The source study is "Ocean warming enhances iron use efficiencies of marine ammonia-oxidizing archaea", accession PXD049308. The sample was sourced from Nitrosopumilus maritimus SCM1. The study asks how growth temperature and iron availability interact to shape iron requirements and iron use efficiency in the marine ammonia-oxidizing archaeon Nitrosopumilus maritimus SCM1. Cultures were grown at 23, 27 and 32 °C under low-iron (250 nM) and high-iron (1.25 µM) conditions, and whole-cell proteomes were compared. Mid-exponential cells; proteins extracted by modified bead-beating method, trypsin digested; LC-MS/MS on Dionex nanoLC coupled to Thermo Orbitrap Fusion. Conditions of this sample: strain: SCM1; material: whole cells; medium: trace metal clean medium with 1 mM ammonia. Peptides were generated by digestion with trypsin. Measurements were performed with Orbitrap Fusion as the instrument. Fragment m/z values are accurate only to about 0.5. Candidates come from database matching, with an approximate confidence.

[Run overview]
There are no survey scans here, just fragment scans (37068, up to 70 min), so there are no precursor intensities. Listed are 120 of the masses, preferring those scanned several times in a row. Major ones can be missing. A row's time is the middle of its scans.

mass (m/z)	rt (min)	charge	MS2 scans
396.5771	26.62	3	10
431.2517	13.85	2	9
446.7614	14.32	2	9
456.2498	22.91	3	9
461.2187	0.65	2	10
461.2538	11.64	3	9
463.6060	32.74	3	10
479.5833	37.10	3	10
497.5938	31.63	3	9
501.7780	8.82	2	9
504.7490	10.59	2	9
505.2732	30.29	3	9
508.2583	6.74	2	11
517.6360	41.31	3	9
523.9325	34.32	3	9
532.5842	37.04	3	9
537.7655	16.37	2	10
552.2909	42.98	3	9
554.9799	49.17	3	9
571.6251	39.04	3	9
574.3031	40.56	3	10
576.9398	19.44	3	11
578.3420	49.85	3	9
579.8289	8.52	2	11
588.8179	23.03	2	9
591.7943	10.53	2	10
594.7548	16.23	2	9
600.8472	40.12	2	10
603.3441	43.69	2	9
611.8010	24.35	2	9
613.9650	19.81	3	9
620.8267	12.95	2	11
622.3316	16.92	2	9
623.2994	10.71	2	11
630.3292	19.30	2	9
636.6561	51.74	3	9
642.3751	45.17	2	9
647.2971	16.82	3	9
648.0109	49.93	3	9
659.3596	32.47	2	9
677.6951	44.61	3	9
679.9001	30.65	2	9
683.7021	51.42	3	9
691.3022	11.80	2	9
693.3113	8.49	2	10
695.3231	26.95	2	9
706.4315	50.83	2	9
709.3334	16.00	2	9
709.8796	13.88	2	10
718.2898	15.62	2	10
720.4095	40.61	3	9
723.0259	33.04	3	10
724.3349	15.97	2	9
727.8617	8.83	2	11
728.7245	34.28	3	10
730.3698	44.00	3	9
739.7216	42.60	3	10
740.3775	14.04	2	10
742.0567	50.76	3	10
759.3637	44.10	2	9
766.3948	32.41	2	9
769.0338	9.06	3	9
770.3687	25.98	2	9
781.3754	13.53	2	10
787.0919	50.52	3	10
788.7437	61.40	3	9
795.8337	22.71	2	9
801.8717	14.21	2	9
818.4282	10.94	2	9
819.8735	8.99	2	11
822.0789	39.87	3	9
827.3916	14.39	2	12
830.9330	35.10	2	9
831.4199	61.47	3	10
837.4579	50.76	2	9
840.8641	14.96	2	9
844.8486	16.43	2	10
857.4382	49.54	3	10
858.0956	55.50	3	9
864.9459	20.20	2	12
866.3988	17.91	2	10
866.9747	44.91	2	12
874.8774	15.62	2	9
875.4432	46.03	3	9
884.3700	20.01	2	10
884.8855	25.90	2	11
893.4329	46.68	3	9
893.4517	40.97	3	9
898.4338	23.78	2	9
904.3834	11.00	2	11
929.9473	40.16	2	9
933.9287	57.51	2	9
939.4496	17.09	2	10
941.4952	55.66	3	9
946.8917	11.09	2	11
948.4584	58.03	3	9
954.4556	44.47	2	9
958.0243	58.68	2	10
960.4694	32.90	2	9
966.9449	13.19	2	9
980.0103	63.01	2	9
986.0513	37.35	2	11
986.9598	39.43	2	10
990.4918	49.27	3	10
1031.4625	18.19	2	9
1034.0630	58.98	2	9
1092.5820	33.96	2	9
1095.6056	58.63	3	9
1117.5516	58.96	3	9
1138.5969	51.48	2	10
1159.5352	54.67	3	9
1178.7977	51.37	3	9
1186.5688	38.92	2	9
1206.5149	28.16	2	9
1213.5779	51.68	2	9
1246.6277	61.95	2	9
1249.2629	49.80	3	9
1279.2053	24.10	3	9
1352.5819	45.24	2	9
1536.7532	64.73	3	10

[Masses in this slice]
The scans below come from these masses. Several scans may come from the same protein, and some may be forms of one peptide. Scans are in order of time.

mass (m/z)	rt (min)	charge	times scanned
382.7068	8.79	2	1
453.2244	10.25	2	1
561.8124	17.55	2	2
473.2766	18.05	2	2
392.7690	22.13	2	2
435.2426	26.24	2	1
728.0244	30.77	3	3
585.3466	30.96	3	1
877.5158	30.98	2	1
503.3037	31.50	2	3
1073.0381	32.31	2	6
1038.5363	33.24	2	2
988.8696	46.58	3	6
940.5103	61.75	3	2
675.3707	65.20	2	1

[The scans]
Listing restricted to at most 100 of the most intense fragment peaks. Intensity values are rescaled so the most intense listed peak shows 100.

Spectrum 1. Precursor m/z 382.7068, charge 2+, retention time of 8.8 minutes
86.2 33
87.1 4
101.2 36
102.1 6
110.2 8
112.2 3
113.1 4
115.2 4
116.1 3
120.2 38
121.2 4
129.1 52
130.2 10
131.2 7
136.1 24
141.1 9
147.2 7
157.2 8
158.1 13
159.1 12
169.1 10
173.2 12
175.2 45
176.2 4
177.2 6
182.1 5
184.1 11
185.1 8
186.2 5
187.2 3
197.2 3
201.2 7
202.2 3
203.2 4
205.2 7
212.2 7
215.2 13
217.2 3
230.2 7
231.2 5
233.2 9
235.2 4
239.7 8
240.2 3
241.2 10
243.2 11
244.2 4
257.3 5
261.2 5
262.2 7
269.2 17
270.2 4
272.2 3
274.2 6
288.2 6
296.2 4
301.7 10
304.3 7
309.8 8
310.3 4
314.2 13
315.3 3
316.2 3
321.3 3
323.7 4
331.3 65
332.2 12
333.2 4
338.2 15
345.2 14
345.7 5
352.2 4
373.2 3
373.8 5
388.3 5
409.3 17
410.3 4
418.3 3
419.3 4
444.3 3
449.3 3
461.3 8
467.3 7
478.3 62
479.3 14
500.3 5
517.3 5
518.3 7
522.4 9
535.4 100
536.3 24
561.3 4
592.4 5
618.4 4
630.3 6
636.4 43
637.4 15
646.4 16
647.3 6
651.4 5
Peptide: GATGFGVR
Chance of being right: 99%
From: Probable cytosol aminopeptidase (pepA, A9A408)
Interpreted peaks:
ion	m/z
a2	101.2
imm F	120.2
b2	129.1
y1-H2O	157.2
y1-NH3	158.1
y1	175.2
b3-H2O	212.2
b3	230.2
y4++	239.7
b4-H2O	269.2
y2	274.2
y3-NH3	314.2
y3	331.3
y4-NH3	461.3
y4	478.3
y4 13C	479.3
y5-NH3	518.3
y5	535.4
y5 13C	536.3
y6-H2O	618.4
y6	636.4
y6 13C	637.4

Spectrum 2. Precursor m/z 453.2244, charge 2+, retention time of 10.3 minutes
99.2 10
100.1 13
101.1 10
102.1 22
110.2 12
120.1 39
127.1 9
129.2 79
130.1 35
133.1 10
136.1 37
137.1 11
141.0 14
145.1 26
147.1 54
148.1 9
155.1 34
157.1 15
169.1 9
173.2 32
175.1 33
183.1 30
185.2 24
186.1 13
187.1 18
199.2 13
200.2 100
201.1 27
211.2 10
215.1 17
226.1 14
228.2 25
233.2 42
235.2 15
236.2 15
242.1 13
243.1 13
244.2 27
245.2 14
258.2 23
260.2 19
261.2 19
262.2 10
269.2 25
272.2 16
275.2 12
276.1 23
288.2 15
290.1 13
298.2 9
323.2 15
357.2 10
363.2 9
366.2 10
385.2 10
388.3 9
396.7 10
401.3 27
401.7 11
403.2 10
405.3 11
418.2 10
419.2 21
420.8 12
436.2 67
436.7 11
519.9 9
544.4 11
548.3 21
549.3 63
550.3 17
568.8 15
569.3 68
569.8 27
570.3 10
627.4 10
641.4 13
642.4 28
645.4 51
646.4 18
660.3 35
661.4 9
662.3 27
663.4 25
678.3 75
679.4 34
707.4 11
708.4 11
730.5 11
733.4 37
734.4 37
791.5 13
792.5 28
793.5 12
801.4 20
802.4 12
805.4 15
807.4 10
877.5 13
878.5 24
Peptide: NLELC(cam)EK
Chance of being right: 99%
From: Oxidoreductase domain protein (Nmar_0171, A9A1U6)
Interpreted peaks:
ion	m/z
y1-H2O	129.2
y1	147.1
a2	200.2
b2-NH3	211.2
b2	228.2
y2	276.1
b3	357.2
y3	436.2
y4	549.3
y4 13C	550.3
y5	678.3
y5 13C	679.4
y6	791.5

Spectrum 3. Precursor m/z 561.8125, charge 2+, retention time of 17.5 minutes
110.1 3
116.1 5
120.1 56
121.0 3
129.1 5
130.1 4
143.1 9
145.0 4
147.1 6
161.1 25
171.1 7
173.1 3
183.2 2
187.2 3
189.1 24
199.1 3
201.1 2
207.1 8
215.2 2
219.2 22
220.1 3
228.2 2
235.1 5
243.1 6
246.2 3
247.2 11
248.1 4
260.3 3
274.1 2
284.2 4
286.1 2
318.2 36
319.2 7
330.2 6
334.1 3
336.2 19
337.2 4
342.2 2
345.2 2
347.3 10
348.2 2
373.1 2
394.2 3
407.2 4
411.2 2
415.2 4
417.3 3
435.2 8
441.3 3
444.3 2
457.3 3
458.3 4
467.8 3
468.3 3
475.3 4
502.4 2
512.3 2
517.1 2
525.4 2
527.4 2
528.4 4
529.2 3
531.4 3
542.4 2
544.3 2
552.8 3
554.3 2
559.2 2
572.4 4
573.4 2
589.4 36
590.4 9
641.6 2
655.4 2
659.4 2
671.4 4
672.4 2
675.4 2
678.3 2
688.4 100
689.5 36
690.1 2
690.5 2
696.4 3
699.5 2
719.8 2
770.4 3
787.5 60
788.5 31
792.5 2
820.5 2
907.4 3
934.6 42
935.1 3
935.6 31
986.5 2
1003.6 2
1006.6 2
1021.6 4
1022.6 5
Peptide: TSFVVNQSLK
Chance of being right: 99%
From: Probable cytosol aminopeptidase (pepA, A9A408)
Interpreted peaks:
ion	m/z
imm F	120.1
y1-H2O	129.1
y1	147.1
a2	161.1
b2-H2O	171.1
b2	189.1
y2	260.3
b3-H2O	318.2
b3	336.2
y3	347.3
a4	407.2
b4-H2O	417.3
b4	435.2
y4-H2O	457.3
y4-NH3	458.3
y4	475.3
y5-NH3	572.4
y5	589.4
y5 13C	590.4
y6-NH3	671.4
y6	688.4
y6 13C	689.5
y7-NH3	770.4
y7	787.5
y7 13C	788.5
y8	934.6
y9-H2O	1003.6
y9	1021.6

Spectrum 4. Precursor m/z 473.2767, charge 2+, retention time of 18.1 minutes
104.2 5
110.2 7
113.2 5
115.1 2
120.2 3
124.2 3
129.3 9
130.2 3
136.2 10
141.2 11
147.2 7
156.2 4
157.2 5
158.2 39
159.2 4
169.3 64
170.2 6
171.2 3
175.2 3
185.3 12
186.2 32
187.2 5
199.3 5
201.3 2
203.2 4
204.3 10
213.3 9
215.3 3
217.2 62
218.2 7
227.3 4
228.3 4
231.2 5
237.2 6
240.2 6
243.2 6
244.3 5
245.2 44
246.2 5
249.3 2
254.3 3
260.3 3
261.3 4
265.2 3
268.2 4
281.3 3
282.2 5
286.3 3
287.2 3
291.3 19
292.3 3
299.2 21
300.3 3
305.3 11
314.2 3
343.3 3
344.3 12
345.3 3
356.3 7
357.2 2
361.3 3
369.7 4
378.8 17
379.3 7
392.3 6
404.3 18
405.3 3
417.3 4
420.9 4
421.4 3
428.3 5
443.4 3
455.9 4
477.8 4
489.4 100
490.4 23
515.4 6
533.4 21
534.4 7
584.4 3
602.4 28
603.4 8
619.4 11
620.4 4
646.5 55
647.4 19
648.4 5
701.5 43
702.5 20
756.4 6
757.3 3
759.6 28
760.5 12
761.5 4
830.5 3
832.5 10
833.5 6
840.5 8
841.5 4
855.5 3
Peptide: LMVIPSTGK
Chance of being right: 99%
From: Probable cytosol aminopeptidase (pepA, A9A408)
Interpreted peaks:
ion	m/z
imm M	104.2
y1-H2O	129.3
y1	147.2
y2-H2O	186.2
y2	204.3
a2	217.2
b2-H2O	227.3
b2	245.2
y3-H2O	287.2
y3	305.3
b3	344.3
y4	392.3
y5	489.4
y5 13C	490.4
y6-H2O	584.4
y6	602.4
y6 13C	603.4
y7	701.5
y7 13C	702.5
y8	832.5
y8 13C	833.5

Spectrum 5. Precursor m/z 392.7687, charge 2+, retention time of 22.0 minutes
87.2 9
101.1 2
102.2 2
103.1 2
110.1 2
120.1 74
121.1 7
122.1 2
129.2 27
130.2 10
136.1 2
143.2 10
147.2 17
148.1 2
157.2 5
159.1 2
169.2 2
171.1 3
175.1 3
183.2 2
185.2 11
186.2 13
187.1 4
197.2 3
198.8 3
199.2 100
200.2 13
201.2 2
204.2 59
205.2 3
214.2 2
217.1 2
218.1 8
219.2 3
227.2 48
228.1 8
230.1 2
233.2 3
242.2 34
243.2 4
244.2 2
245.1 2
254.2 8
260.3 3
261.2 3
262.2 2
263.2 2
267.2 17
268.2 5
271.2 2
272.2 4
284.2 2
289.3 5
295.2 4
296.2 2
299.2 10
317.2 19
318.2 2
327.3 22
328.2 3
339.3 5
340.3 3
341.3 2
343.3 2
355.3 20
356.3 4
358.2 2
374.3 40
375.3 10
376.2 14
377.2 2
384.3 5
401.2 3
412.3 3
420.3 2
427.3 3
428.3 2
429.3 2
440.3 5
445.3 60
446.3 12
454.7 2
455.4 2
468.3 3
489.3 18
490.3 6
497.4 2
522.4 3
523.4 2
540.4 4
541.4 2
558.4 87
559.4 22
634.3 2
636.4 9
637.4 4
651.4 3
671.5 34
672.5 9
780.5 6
Peptide: ILIAGIGK
Chance of being right: 99%
From: Probable cytosol aminopeptidase (pepA, A9A408)
Interpreted peaks:
ion	m/z
y1-H2O	129.2
y1	147.2
y2-H2O	186.2
a2	199.2
y2	204.2
b2	227.2
y3-H2O	299.2
y3	317.2
y4	374.3
y4 13C	375.3
y5-H2O	427.3
a5	440.3
y5	445.3
y5 13C	446.3
b5	468.3
y6-H2O	540.4
y6	558.4
y6 13C	559.4
y7	671.5
y7 13C	672.5

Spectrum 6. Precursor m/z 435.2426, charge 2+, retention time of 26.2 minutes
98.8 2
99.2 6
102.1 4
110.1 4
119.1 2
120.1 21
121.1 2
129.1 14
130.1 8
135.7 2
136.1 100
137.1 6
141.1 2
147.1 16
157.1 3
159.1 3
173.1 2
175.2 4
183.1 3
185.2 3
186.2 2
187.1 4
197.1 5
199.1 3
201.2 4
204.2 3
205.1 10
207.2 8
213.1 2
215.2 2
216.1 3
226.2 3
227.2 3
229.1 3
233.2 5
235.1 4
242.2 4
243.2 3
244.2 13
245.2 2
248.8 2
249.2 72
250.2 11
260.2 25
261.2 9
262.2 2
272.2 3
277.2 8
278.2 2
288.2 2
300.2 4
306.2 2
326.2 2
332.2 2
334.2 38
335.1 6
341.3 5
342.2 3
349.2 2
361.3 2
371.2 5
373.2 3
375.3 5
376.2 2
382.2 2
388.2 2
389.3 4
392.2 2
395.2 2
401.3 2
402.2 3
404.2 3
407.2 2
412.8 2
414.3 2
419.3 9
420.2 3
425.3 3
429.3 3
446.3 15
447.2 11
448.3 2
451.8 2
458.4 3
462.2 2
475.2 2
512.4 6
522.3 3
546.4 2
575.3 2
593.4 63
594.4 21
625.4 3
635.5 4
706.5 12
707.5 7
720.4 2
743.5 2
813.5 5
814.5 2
Peptide: YIFGEIK
Chance of being right: 99%
From: Oxidoreductase domain protein (Nmar_0171, A9A1U6)
Interpreted peaks:
ion	m/z
imm F	120.1
y1-H2O	129.1
y1	147.1
y2-H2O	242.2
a2	249.2
y2	260.2
b2	277.2
y3-H2O	371.2
y3	389.3
y4-NH3	429.3
y4	446.3
y5-H2O	575.3
y5	593.4
y5 13C	594.4
y6	706.5
y6 13C	707.5

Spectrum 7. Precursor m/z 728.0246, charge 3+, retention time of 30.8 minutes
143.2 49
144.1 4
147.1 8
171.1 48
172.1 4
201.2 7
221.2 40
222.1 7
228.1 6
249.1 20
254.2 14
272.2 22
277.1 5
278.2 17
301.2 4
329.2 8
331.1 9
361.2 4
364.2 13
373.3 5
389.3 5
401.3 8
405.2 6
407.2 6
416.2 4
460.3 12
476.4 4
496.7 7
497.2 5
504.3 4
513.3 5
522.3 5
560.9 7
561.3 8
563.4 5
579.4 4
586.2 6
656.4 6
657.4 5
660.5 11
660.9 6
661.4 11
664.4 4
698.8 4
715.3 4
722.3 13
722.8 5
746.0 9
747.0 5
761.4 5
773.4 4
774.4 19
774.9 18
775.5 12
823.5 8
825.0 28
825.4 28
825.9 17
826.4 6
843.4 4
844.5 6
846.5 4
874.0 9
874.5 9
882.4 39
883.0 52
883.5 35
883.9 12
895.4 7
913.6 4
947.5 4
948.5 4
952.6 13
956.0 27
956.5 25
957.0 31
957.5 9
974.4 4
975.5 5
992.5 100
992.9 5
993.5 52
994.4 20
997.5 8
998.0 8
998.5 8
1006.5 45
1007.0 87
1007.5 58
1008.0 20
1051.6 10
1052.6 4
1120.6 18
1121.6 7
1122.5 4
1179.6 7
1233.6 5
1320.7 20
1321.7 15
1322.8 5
Peptide: AVTFDTGGISLKPGANMDEMK
Chance of being right: 99%
From: Probable cytosol aminopeptidase (pepA, A9A408)
Interpreted peaks:
ion	m/z
a2	143.2
y1	147.1
b2	171.1
b3-H2O	254.2
b3	272.2
y2	278.2
y3-H2O	389.3
b4-H2O	401.3
y3	407.2
y9++	496.7
y4-H2O	504.3
y4	522.3
y10++	560.9
y12++	660.9
precursor-H2O+++	722.3
y14++	746.0
y15++	774.4
y16++	825.0
b9-H2O	844.5
y17++	882.4
y8	895.4
y18++	956.0
y9-H2O	974.4
y9	992.5
y19-H2O++	997.5
y19++	1006.5
y10	1120.6
y10 13C	1121.6
y11	1233.6
y12	1320.7
y12 13C	1321.7

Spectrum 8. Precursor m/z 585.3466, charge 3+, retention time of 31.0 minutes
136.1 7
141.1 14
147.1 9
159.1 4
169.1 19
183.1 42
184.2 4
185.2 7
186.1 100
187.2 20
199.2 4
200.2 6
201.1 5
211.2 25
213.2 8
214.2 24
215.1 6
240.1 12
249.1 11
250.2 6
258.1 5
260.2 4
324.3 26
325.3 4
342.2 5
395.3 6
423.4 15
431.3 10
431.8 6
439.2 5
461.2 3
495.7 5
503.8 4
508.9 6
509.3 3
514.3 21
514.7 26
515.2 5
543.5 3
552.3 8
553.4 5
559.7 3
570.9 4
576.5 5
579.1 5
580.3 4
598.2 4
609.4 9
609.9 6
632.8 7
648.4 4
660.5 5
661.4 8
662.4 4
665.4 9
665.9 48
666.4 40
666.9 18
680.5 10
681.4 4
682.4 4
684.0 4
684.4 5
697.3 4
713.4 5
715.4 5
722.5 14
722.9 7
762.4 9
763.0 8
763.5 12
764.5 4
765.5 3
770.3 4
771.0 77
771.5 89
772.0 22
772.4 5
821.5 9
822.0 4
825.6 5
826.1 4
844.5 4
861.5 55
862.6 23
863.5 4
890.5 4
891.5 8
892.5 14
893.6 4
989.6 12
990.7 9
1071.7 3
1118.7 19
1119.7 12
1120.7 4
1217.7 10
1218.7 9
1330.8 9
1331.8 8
Peptide: NVPILVEKPVGFNSIK
Chance of being right: 99%
From: Oxidoreductase domain protein (Nmar_0171, A9A1U6)
Interpreted peaks:
ion	m/z
y1	147.1
a2	186.1
b2	214.2
y2	260.2
y8++	431.3
y4	461.2
y14+++	514.7
y11++	609.4
y6-NH3	648.4
y6	665.4
y12++	665.9
y13++	722.5
y14++	771.0
y8	861.5
y8 13C	862.6
y9	989.6
y10	1118.7
y10 13C	1119.7
y11	1217.7
y11 13C	1218.7
y12	1330.8
y12 13C	1331.8

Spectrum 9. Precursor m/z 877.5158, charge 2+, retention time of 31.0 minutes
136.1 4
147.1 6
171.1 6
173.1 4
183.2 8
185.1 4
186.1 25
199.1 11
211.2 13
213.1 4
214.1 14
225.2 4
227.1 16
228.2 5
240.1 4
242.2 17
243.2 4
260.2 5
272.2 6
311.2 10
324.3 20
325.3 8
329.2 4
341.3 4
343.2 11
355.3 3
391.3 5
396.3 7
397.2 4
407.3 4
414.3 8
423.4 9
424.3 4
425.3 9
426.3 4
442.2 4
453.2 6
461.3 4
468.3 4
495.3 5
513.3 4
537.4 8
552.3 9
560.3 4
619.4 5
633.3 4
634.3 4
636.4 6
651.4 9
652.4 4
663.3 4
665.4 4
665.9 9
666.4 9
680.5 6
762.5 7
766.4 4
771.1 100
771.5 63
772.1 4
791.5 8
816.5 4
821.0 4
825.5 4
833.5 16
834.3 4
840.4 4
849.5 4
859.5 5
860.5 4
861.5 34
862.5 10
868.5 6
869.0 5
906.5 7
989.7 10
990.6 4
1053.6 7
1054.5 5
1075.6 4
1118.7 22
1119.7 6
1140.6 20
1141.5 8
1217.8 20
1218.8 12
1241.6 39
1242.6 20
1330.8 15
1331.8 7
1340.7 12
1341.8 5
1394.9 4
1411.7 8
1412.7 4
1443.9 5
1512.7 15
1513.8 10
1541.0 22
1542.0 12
The same neutral mass as scan 8, at another charge and at about the same time. The peaks in common include that scan's y6, y8, y9, y10, y11, y12, y12++ and y14++.
Peptide: NVPILVEKPVGFNSIK
Chance of being right: 99%
From: Oxidoreductase domain protein (Nmar_0171, A9A1U6)
Interpreted peaks:
ion	m/z
y1	147.1
a2	186.1
b2	214.1
y2-H2O	242.2
y2	260.2
b3	311.2
y3-H2O	329.2
a4	396.3
b4-NH3	407.3
b4	424.3
y4	461.3
b5	537.4
b6-NH3	619.4
b6	636.4
y6	665.4
y12++	665.9
y14++	771.1
y8	861.5
y8 13C	862.5
precursor-H2O++	868.5
y9	989.7
b9	990.6
y10	1118.7
y10 13C	1119.7
y11	1217.8
y11 13C	1218.8
y12	1330.8
y12 13C	1331.8
y13	1443.9
y14	1541.0
y14 13C	1542.0

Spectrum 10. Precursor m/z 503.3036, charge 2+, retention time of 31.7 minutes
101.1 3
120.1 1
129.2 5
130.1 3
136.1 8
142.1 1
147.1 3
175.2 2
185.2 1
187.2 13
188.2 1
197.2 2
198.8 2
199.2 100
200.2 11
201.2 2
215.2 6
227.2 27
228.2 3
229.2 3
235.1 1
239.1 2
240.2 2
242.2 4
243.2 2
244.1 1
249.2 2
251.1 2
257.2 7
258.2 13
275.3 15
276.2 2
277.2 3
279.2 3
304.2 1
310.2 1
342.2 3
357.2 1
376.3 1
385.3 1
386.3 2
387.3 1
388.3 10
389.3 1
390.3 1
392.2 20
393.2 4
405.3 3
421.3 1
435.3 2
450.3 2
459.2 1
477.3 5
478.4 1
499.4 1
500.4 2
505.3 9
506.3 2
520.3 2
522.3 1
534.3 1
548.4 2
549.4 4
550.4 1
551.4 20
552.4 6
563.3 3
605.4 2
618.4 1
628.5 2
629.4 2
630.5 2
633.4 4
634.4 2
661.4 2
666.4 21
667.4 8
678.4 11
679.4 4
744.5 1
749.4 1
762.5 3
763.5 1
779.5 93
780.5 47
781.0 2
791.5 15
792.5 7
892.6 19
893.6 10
Peptide: LILDYLQK
Chance of being right: 99%
From: Probable cytosol aminopeptidase (pepA, A9A408)
Interpreted peaks:
ion	m/z
y1-H2O	129.2
imm Y	136.1
y1	147.1
a2	199.2
b2	227.2
y2-H2O	257.2
y2-NH3	258.2
y2	275.3
y3	388.3
y3 13C	389.3
y4	551.4
y4 13C	552.4
y5	666.4
y5 13C	667.4
y6-NH3	762.5
y6-NH3 13C	763.5
y6	779.5
y6 13C	780.5
y7	892.6
y7 13C	893.6

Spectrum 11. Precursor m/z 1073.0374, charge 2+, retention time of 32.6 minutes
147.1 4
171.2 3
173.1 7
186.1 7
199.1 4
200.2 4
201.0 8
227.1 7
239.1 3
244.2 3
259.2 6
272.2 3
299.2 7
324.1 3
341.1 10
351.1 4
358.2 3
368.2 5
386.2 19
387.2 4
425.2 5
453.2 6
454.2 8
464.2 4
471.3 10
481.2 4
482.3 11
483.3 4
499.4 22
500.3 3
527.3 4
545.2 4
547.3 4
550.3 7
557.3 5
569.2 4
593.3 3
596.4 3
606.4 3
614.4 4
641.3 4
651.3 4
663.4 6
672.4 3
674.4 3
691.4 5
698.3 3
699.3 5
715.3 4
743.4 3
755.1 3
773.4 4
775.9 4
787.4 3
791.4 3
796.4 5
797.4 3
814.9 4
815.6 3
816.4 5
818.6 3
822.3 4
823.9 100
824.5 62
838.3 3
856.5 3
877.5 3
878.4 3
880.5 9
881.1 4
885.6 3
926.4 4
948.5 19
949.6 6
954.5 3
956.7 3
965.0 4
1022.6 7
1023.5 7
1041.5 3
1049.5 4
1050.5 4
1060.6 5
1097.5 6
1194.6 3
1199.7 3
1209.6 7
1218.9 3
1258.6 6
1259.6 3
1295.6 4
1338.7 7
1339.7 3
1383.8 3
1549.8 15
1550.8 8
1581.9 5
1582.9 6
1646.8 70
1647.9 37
Peptide: SIANLPPNEC(cam)TPSTLANFAK
Chance of being right: 99%
From: Probable cytosol aminopeptidase (pepA, A9A408)
Interpreted peaks:
ion	m/z
y1	147.1
a2	173.1
b2	201.0
a3	244.2
b3	272.2
a4	358.2
b4-H2O	368.2
b4	386.2
b4 13C	387.2
a5	471.3
b5-H2O	481.2
b5-NH3	482.3
b5-NH3 13C	483.3
b5	499.4
b5 13C	500.3
y5	550.3
b6	596.4
y6	663.4
y15++	823.9
y16++	880.5
y9	948.5
y9 13C	949.6
y10	1049.5
y11	1209.6
y12	1338.7
y12 13C	1339.7
y14	1549.8
y14 13C	1550.8
y15	1646.8
y15 13C	1647.9

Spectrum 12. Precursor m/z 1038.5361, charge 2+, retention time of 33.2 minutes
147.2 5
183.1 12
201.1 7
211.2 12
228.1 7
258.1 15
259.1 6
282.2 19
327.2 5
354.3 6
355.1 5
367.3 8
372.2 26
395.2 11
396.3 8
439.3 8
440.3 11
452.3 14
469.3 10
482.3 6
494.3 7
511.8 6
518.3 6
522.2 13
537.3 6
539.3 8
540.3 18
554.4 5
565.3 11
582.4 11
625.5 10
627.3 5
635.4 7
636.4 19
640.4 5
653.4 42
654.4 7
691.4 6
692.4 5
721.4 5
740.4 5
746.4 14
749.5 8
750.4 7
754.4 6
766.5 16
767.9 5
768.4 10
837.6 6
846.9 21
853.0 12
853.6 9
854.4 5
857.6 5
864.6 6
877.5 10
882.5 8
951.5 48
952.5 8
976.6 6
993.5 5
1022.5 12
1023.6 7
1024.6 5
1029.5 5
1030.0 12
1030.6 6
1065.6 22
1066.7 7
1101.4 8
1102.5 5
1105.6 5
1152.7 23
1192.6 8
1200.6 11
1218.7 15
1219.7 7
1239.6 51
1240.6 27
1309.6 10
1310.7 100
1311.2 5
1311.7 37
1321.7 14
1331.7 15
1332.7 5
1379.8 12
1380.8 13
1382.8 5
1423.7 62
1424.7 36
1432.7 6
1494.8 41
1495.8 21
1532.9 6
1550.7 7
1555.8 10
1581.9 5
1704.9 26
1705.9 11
Peptide: SGLNPIAIASSNPNSLTYEK
Chance of being right: 99%
From: Oxidoreductase domain protein (Nmar_0171, A9A1U6)
Interpreted peaks:
ion	m/z
y1	147.2
b3	258.1
b4-H2O	354.3
b4	372.2
y3	439.3
b5-NH3	452.3
b5	469.3
y4-H2O	522.2
y4	540.3
a6	554.4
b6-NH3	565.3
b6	582.4
a7	625.5
b7-NH3 or y5-NH3	636.4
y5 or b7	653.4
y6	740.4
b8-NH3	749.5
b8	766.5
b9	837.6
y16++	853.0
y7	854.4
y8	951.5
y8 13C	952.5
b11-H2O	993.5
y9	1065.6
y9 13C	1066.7
y10	1152.7
y11	1239.6
y11 13C	1240.6
y12	1310.7
y13	1423.7
y13 13C	1424.7
y14	1494.8
y14 13C	1495.8
y16	1704.9
y16 13C	1705.9

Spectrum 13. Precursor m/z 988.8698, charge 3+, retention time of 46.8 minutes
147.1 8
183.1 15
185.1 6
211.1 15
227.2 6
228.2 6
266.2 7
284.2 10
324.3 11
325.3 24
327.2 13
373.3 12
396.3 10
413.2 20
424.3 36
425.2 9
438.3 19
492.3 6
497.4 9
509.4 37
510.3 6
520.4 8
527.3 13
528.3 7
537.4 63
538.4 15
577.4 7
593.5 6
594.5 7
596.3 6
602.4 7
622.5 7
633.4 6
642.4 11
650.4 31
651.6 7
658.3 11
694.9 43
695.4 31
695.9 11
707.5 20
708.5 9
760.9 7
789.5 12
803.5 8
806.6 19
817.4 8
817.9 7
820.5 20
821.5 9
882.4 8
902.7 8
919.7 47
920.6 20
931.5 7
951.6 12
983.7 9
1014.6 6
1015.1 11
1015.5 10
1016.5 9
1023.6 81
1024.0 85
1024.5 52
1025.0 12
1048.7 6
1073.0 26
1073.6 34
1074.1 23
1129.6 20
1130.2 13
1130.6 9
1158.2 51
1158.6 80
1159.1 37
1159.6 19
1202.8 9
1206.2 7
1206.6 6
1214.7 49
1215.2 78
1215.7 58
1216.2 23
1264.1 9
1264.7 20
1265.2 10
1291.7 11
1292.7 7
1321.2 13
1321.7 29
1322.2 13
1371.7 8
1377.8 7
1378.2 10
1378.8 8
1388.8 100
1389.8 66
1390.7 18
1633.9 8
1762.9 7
Peptide: LPINVIGIVPSVENMPGGESYRPGDIIK
Chance of being right: 99%
From: Probable cytosol aminopeptidase (pepA, A9A408)
Interpreted peaks:
ion	m/z
y1	147.1
a2	183.1
b2	211.1
b3	324.3
y3	373.3
b4	438.3
b5-NH3	520.4
y5-H2O	527.3
b5	537.4
b5 13C	538.4
a6	622.5
b6-NH3	633.4
y6	642.4
b6	650.4
b6 13C	651.6
y13++	694.9
b7	707.5
b7 13C	708.5
b8-NH3	803.5
y15++	817.4
b8	820.5
b8 13C	821.5
b9-NH3	902.7
b9	919.7
b9 13C	920.6
y17++	931.5
y27+++	951.6
y19-H2O++	1014.6
y19++	1023.6
y9	1048.7
y20++	1073.0
y21++	1129.6
y22++	1158.2
b12	1202.8
y23++	1214.7
y24++	1264.7
y12	1291.7
y12 13C	1292.7
y25++	1321.2
y13-NH3	1371.7
y26++	1377.8
y13	1388.8
y13 13C	1389.8
y15	1633.9
y16	1762.9

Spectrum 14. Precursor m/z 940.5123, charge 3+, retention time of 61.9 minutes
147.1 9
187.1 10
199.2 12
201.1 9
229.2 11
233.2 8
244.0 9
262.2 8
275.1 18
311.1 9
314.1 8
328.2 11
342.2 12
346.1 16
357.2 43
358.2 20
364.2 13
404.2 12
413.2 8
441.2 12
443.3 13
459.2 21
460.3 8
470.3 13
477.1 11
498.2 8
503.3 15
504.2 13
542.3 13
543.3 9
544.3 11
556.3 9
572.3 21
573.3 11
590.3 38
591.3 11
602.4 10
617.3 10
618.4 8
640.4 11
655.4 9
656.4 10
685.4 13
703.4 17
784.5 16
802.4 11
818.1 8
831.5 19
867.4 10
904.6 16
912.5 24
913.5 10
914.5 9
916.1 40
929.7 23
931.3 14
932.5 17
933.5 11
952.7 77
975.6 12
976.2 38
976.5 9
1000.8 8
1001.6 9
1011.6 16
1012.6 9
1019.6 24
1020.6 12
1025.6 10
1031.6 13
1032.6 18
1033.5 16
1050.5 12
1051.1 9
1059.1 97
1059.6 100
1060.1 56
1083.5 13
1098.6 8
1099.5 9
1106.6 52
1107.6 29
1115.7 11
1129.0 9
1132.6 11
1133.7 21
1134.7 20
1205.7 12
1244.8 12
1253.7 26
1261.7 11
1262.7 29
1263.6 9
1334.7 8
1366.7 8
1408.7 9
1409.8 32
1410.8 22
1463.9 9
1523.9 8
Peptide: EFSIIIPPTFVIEQVSSTTQVVEGAK
Chance of being right: 99%
From: Probable cytosol aminopeptidase (pepA, A9A408)
Interpreted peaks:
ion	m/z
y1	147.1
y3	275.1
b3-H2O	346.1
b3	364.2
y4	404.2
b4-H2O	459.2
b4-H2O 13C	460.3
y5	503.3
b5-H2O	572.3
b5	590.3
b5 13C	591.3
y6	602.4
b6-H2O	685.4
b6	703.4
y8	831.5
y9	932.5
y9 13C	933.5
y10-H2O or y19-H2O++	1001.6
y10	1019.6
y10 13C	1020.6
y20++	1059.1
y11	1106.6
y11 13C	1107.6
y21++	1115.7
y12	1205.7
b11	1244.8

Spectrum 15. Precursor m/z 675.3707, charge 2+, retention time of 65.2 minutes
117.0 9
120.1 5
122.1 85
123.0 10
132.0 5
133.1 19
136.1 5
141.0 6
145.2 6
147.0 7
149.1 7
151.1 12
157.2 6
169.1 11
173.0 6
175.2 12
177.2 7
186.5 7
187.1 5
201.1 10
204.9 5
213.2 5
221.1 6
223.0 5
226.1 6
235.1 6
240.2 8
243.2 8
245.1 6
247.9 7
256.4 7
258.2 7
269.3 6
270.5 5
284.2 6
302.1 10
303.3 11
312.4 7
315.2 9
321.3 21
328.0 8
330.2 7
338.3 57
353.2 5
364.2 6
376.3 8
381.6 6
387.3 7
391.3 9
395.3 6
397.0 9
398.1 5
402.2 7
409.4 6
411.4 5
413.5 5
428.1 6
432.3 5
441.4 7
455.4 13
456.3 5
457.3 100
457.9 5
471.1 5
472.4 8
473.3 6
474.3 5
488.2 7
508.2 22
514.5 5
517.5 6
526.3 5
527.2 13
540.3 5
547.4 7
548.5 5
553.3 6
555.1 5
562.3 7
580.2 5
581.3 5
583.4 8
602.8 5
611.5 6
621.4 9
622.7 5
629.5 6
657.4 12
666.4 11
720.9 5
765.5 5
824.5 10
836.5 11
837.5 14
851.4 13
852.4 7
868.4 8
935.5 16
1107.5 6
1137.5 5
Peptide: TAEIVAEGAIFTK
Chance of being right: 90%
From: Probable cytosol aminopeptidase (pepA, A9A408)
Interpreted peaks:
ion	m/z
imm F	120.1
a2	145.2
y1	147.0
b2	173.0
b3	302.1
y3	395.3
b4-H2O	397.0
y4	508.2
y5-NH3	562.3
precursor-H2O++	666.4
y7	765.5
b9-H2O	824.5
y8	836.5
y9	935.5

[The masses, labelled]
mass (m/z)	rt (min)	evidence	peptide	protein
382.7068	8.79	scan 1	GATGFGVR	pepA
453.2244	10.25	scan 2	NLELC(cam)EK	Oxidoreductase domain protein (A9A1U6)
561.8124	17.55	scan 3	TSFVVNQSLK	pepA
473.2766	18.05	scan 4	LMVIPSTGK	pepA
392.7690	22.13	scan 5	ILIAGIGK	pepA
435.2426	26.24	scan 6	YIFGEIK	Oxidoreductase domain protein (A9A1U6)
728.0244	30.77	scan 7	AVTFDTGGISLKPGANMDEMK	pepA
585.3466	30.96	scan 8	NVPILVEKPVGFNSIK	Oxidoreductase domain protein (A9A1U6)
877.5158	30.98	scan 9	NVPILVEKPVGFNSIK	Oxidoreductase domain protein (A9A1U6)
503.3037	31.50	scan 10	LILDYLQK	pepA
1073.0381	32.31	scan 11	SIANLPPNEC(cam)TPSTLANFAK	pepA
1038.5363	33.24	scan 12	SGLNPIAIASSNPNSLTYEK	Oxidoreductase domain protein (A9A1U6)
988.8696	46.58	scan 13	LPINVIGIVPSVENMPGGESYRPGDIIK	pepA
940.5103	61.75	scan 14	EFSIIIPPTFVIEQVSSTTQVVEGAK	pepA
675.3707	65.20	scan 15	TAEIVAEGAIFTK	pepA

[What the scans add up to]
- Scans 1, 3, 4, 5, 7, 10, 11, 13, 14 and 15: 10 peptides of Probable cytosol aminopeptidase (pepA, A9A408). These scans cover residues 36-45, 54-62, 68-75, 102-127, 163-195, 254-274, 295-322 and 472-487 of its 488 residues.
- Scans 2, 6, 8, 9 and 12: 4 peptides of Oxidoreductase domain protein (Nmar_0171, A9A1U6). These scans cover residues 11-30, 76-91, 157-163 and 292-298 of its 305 residues.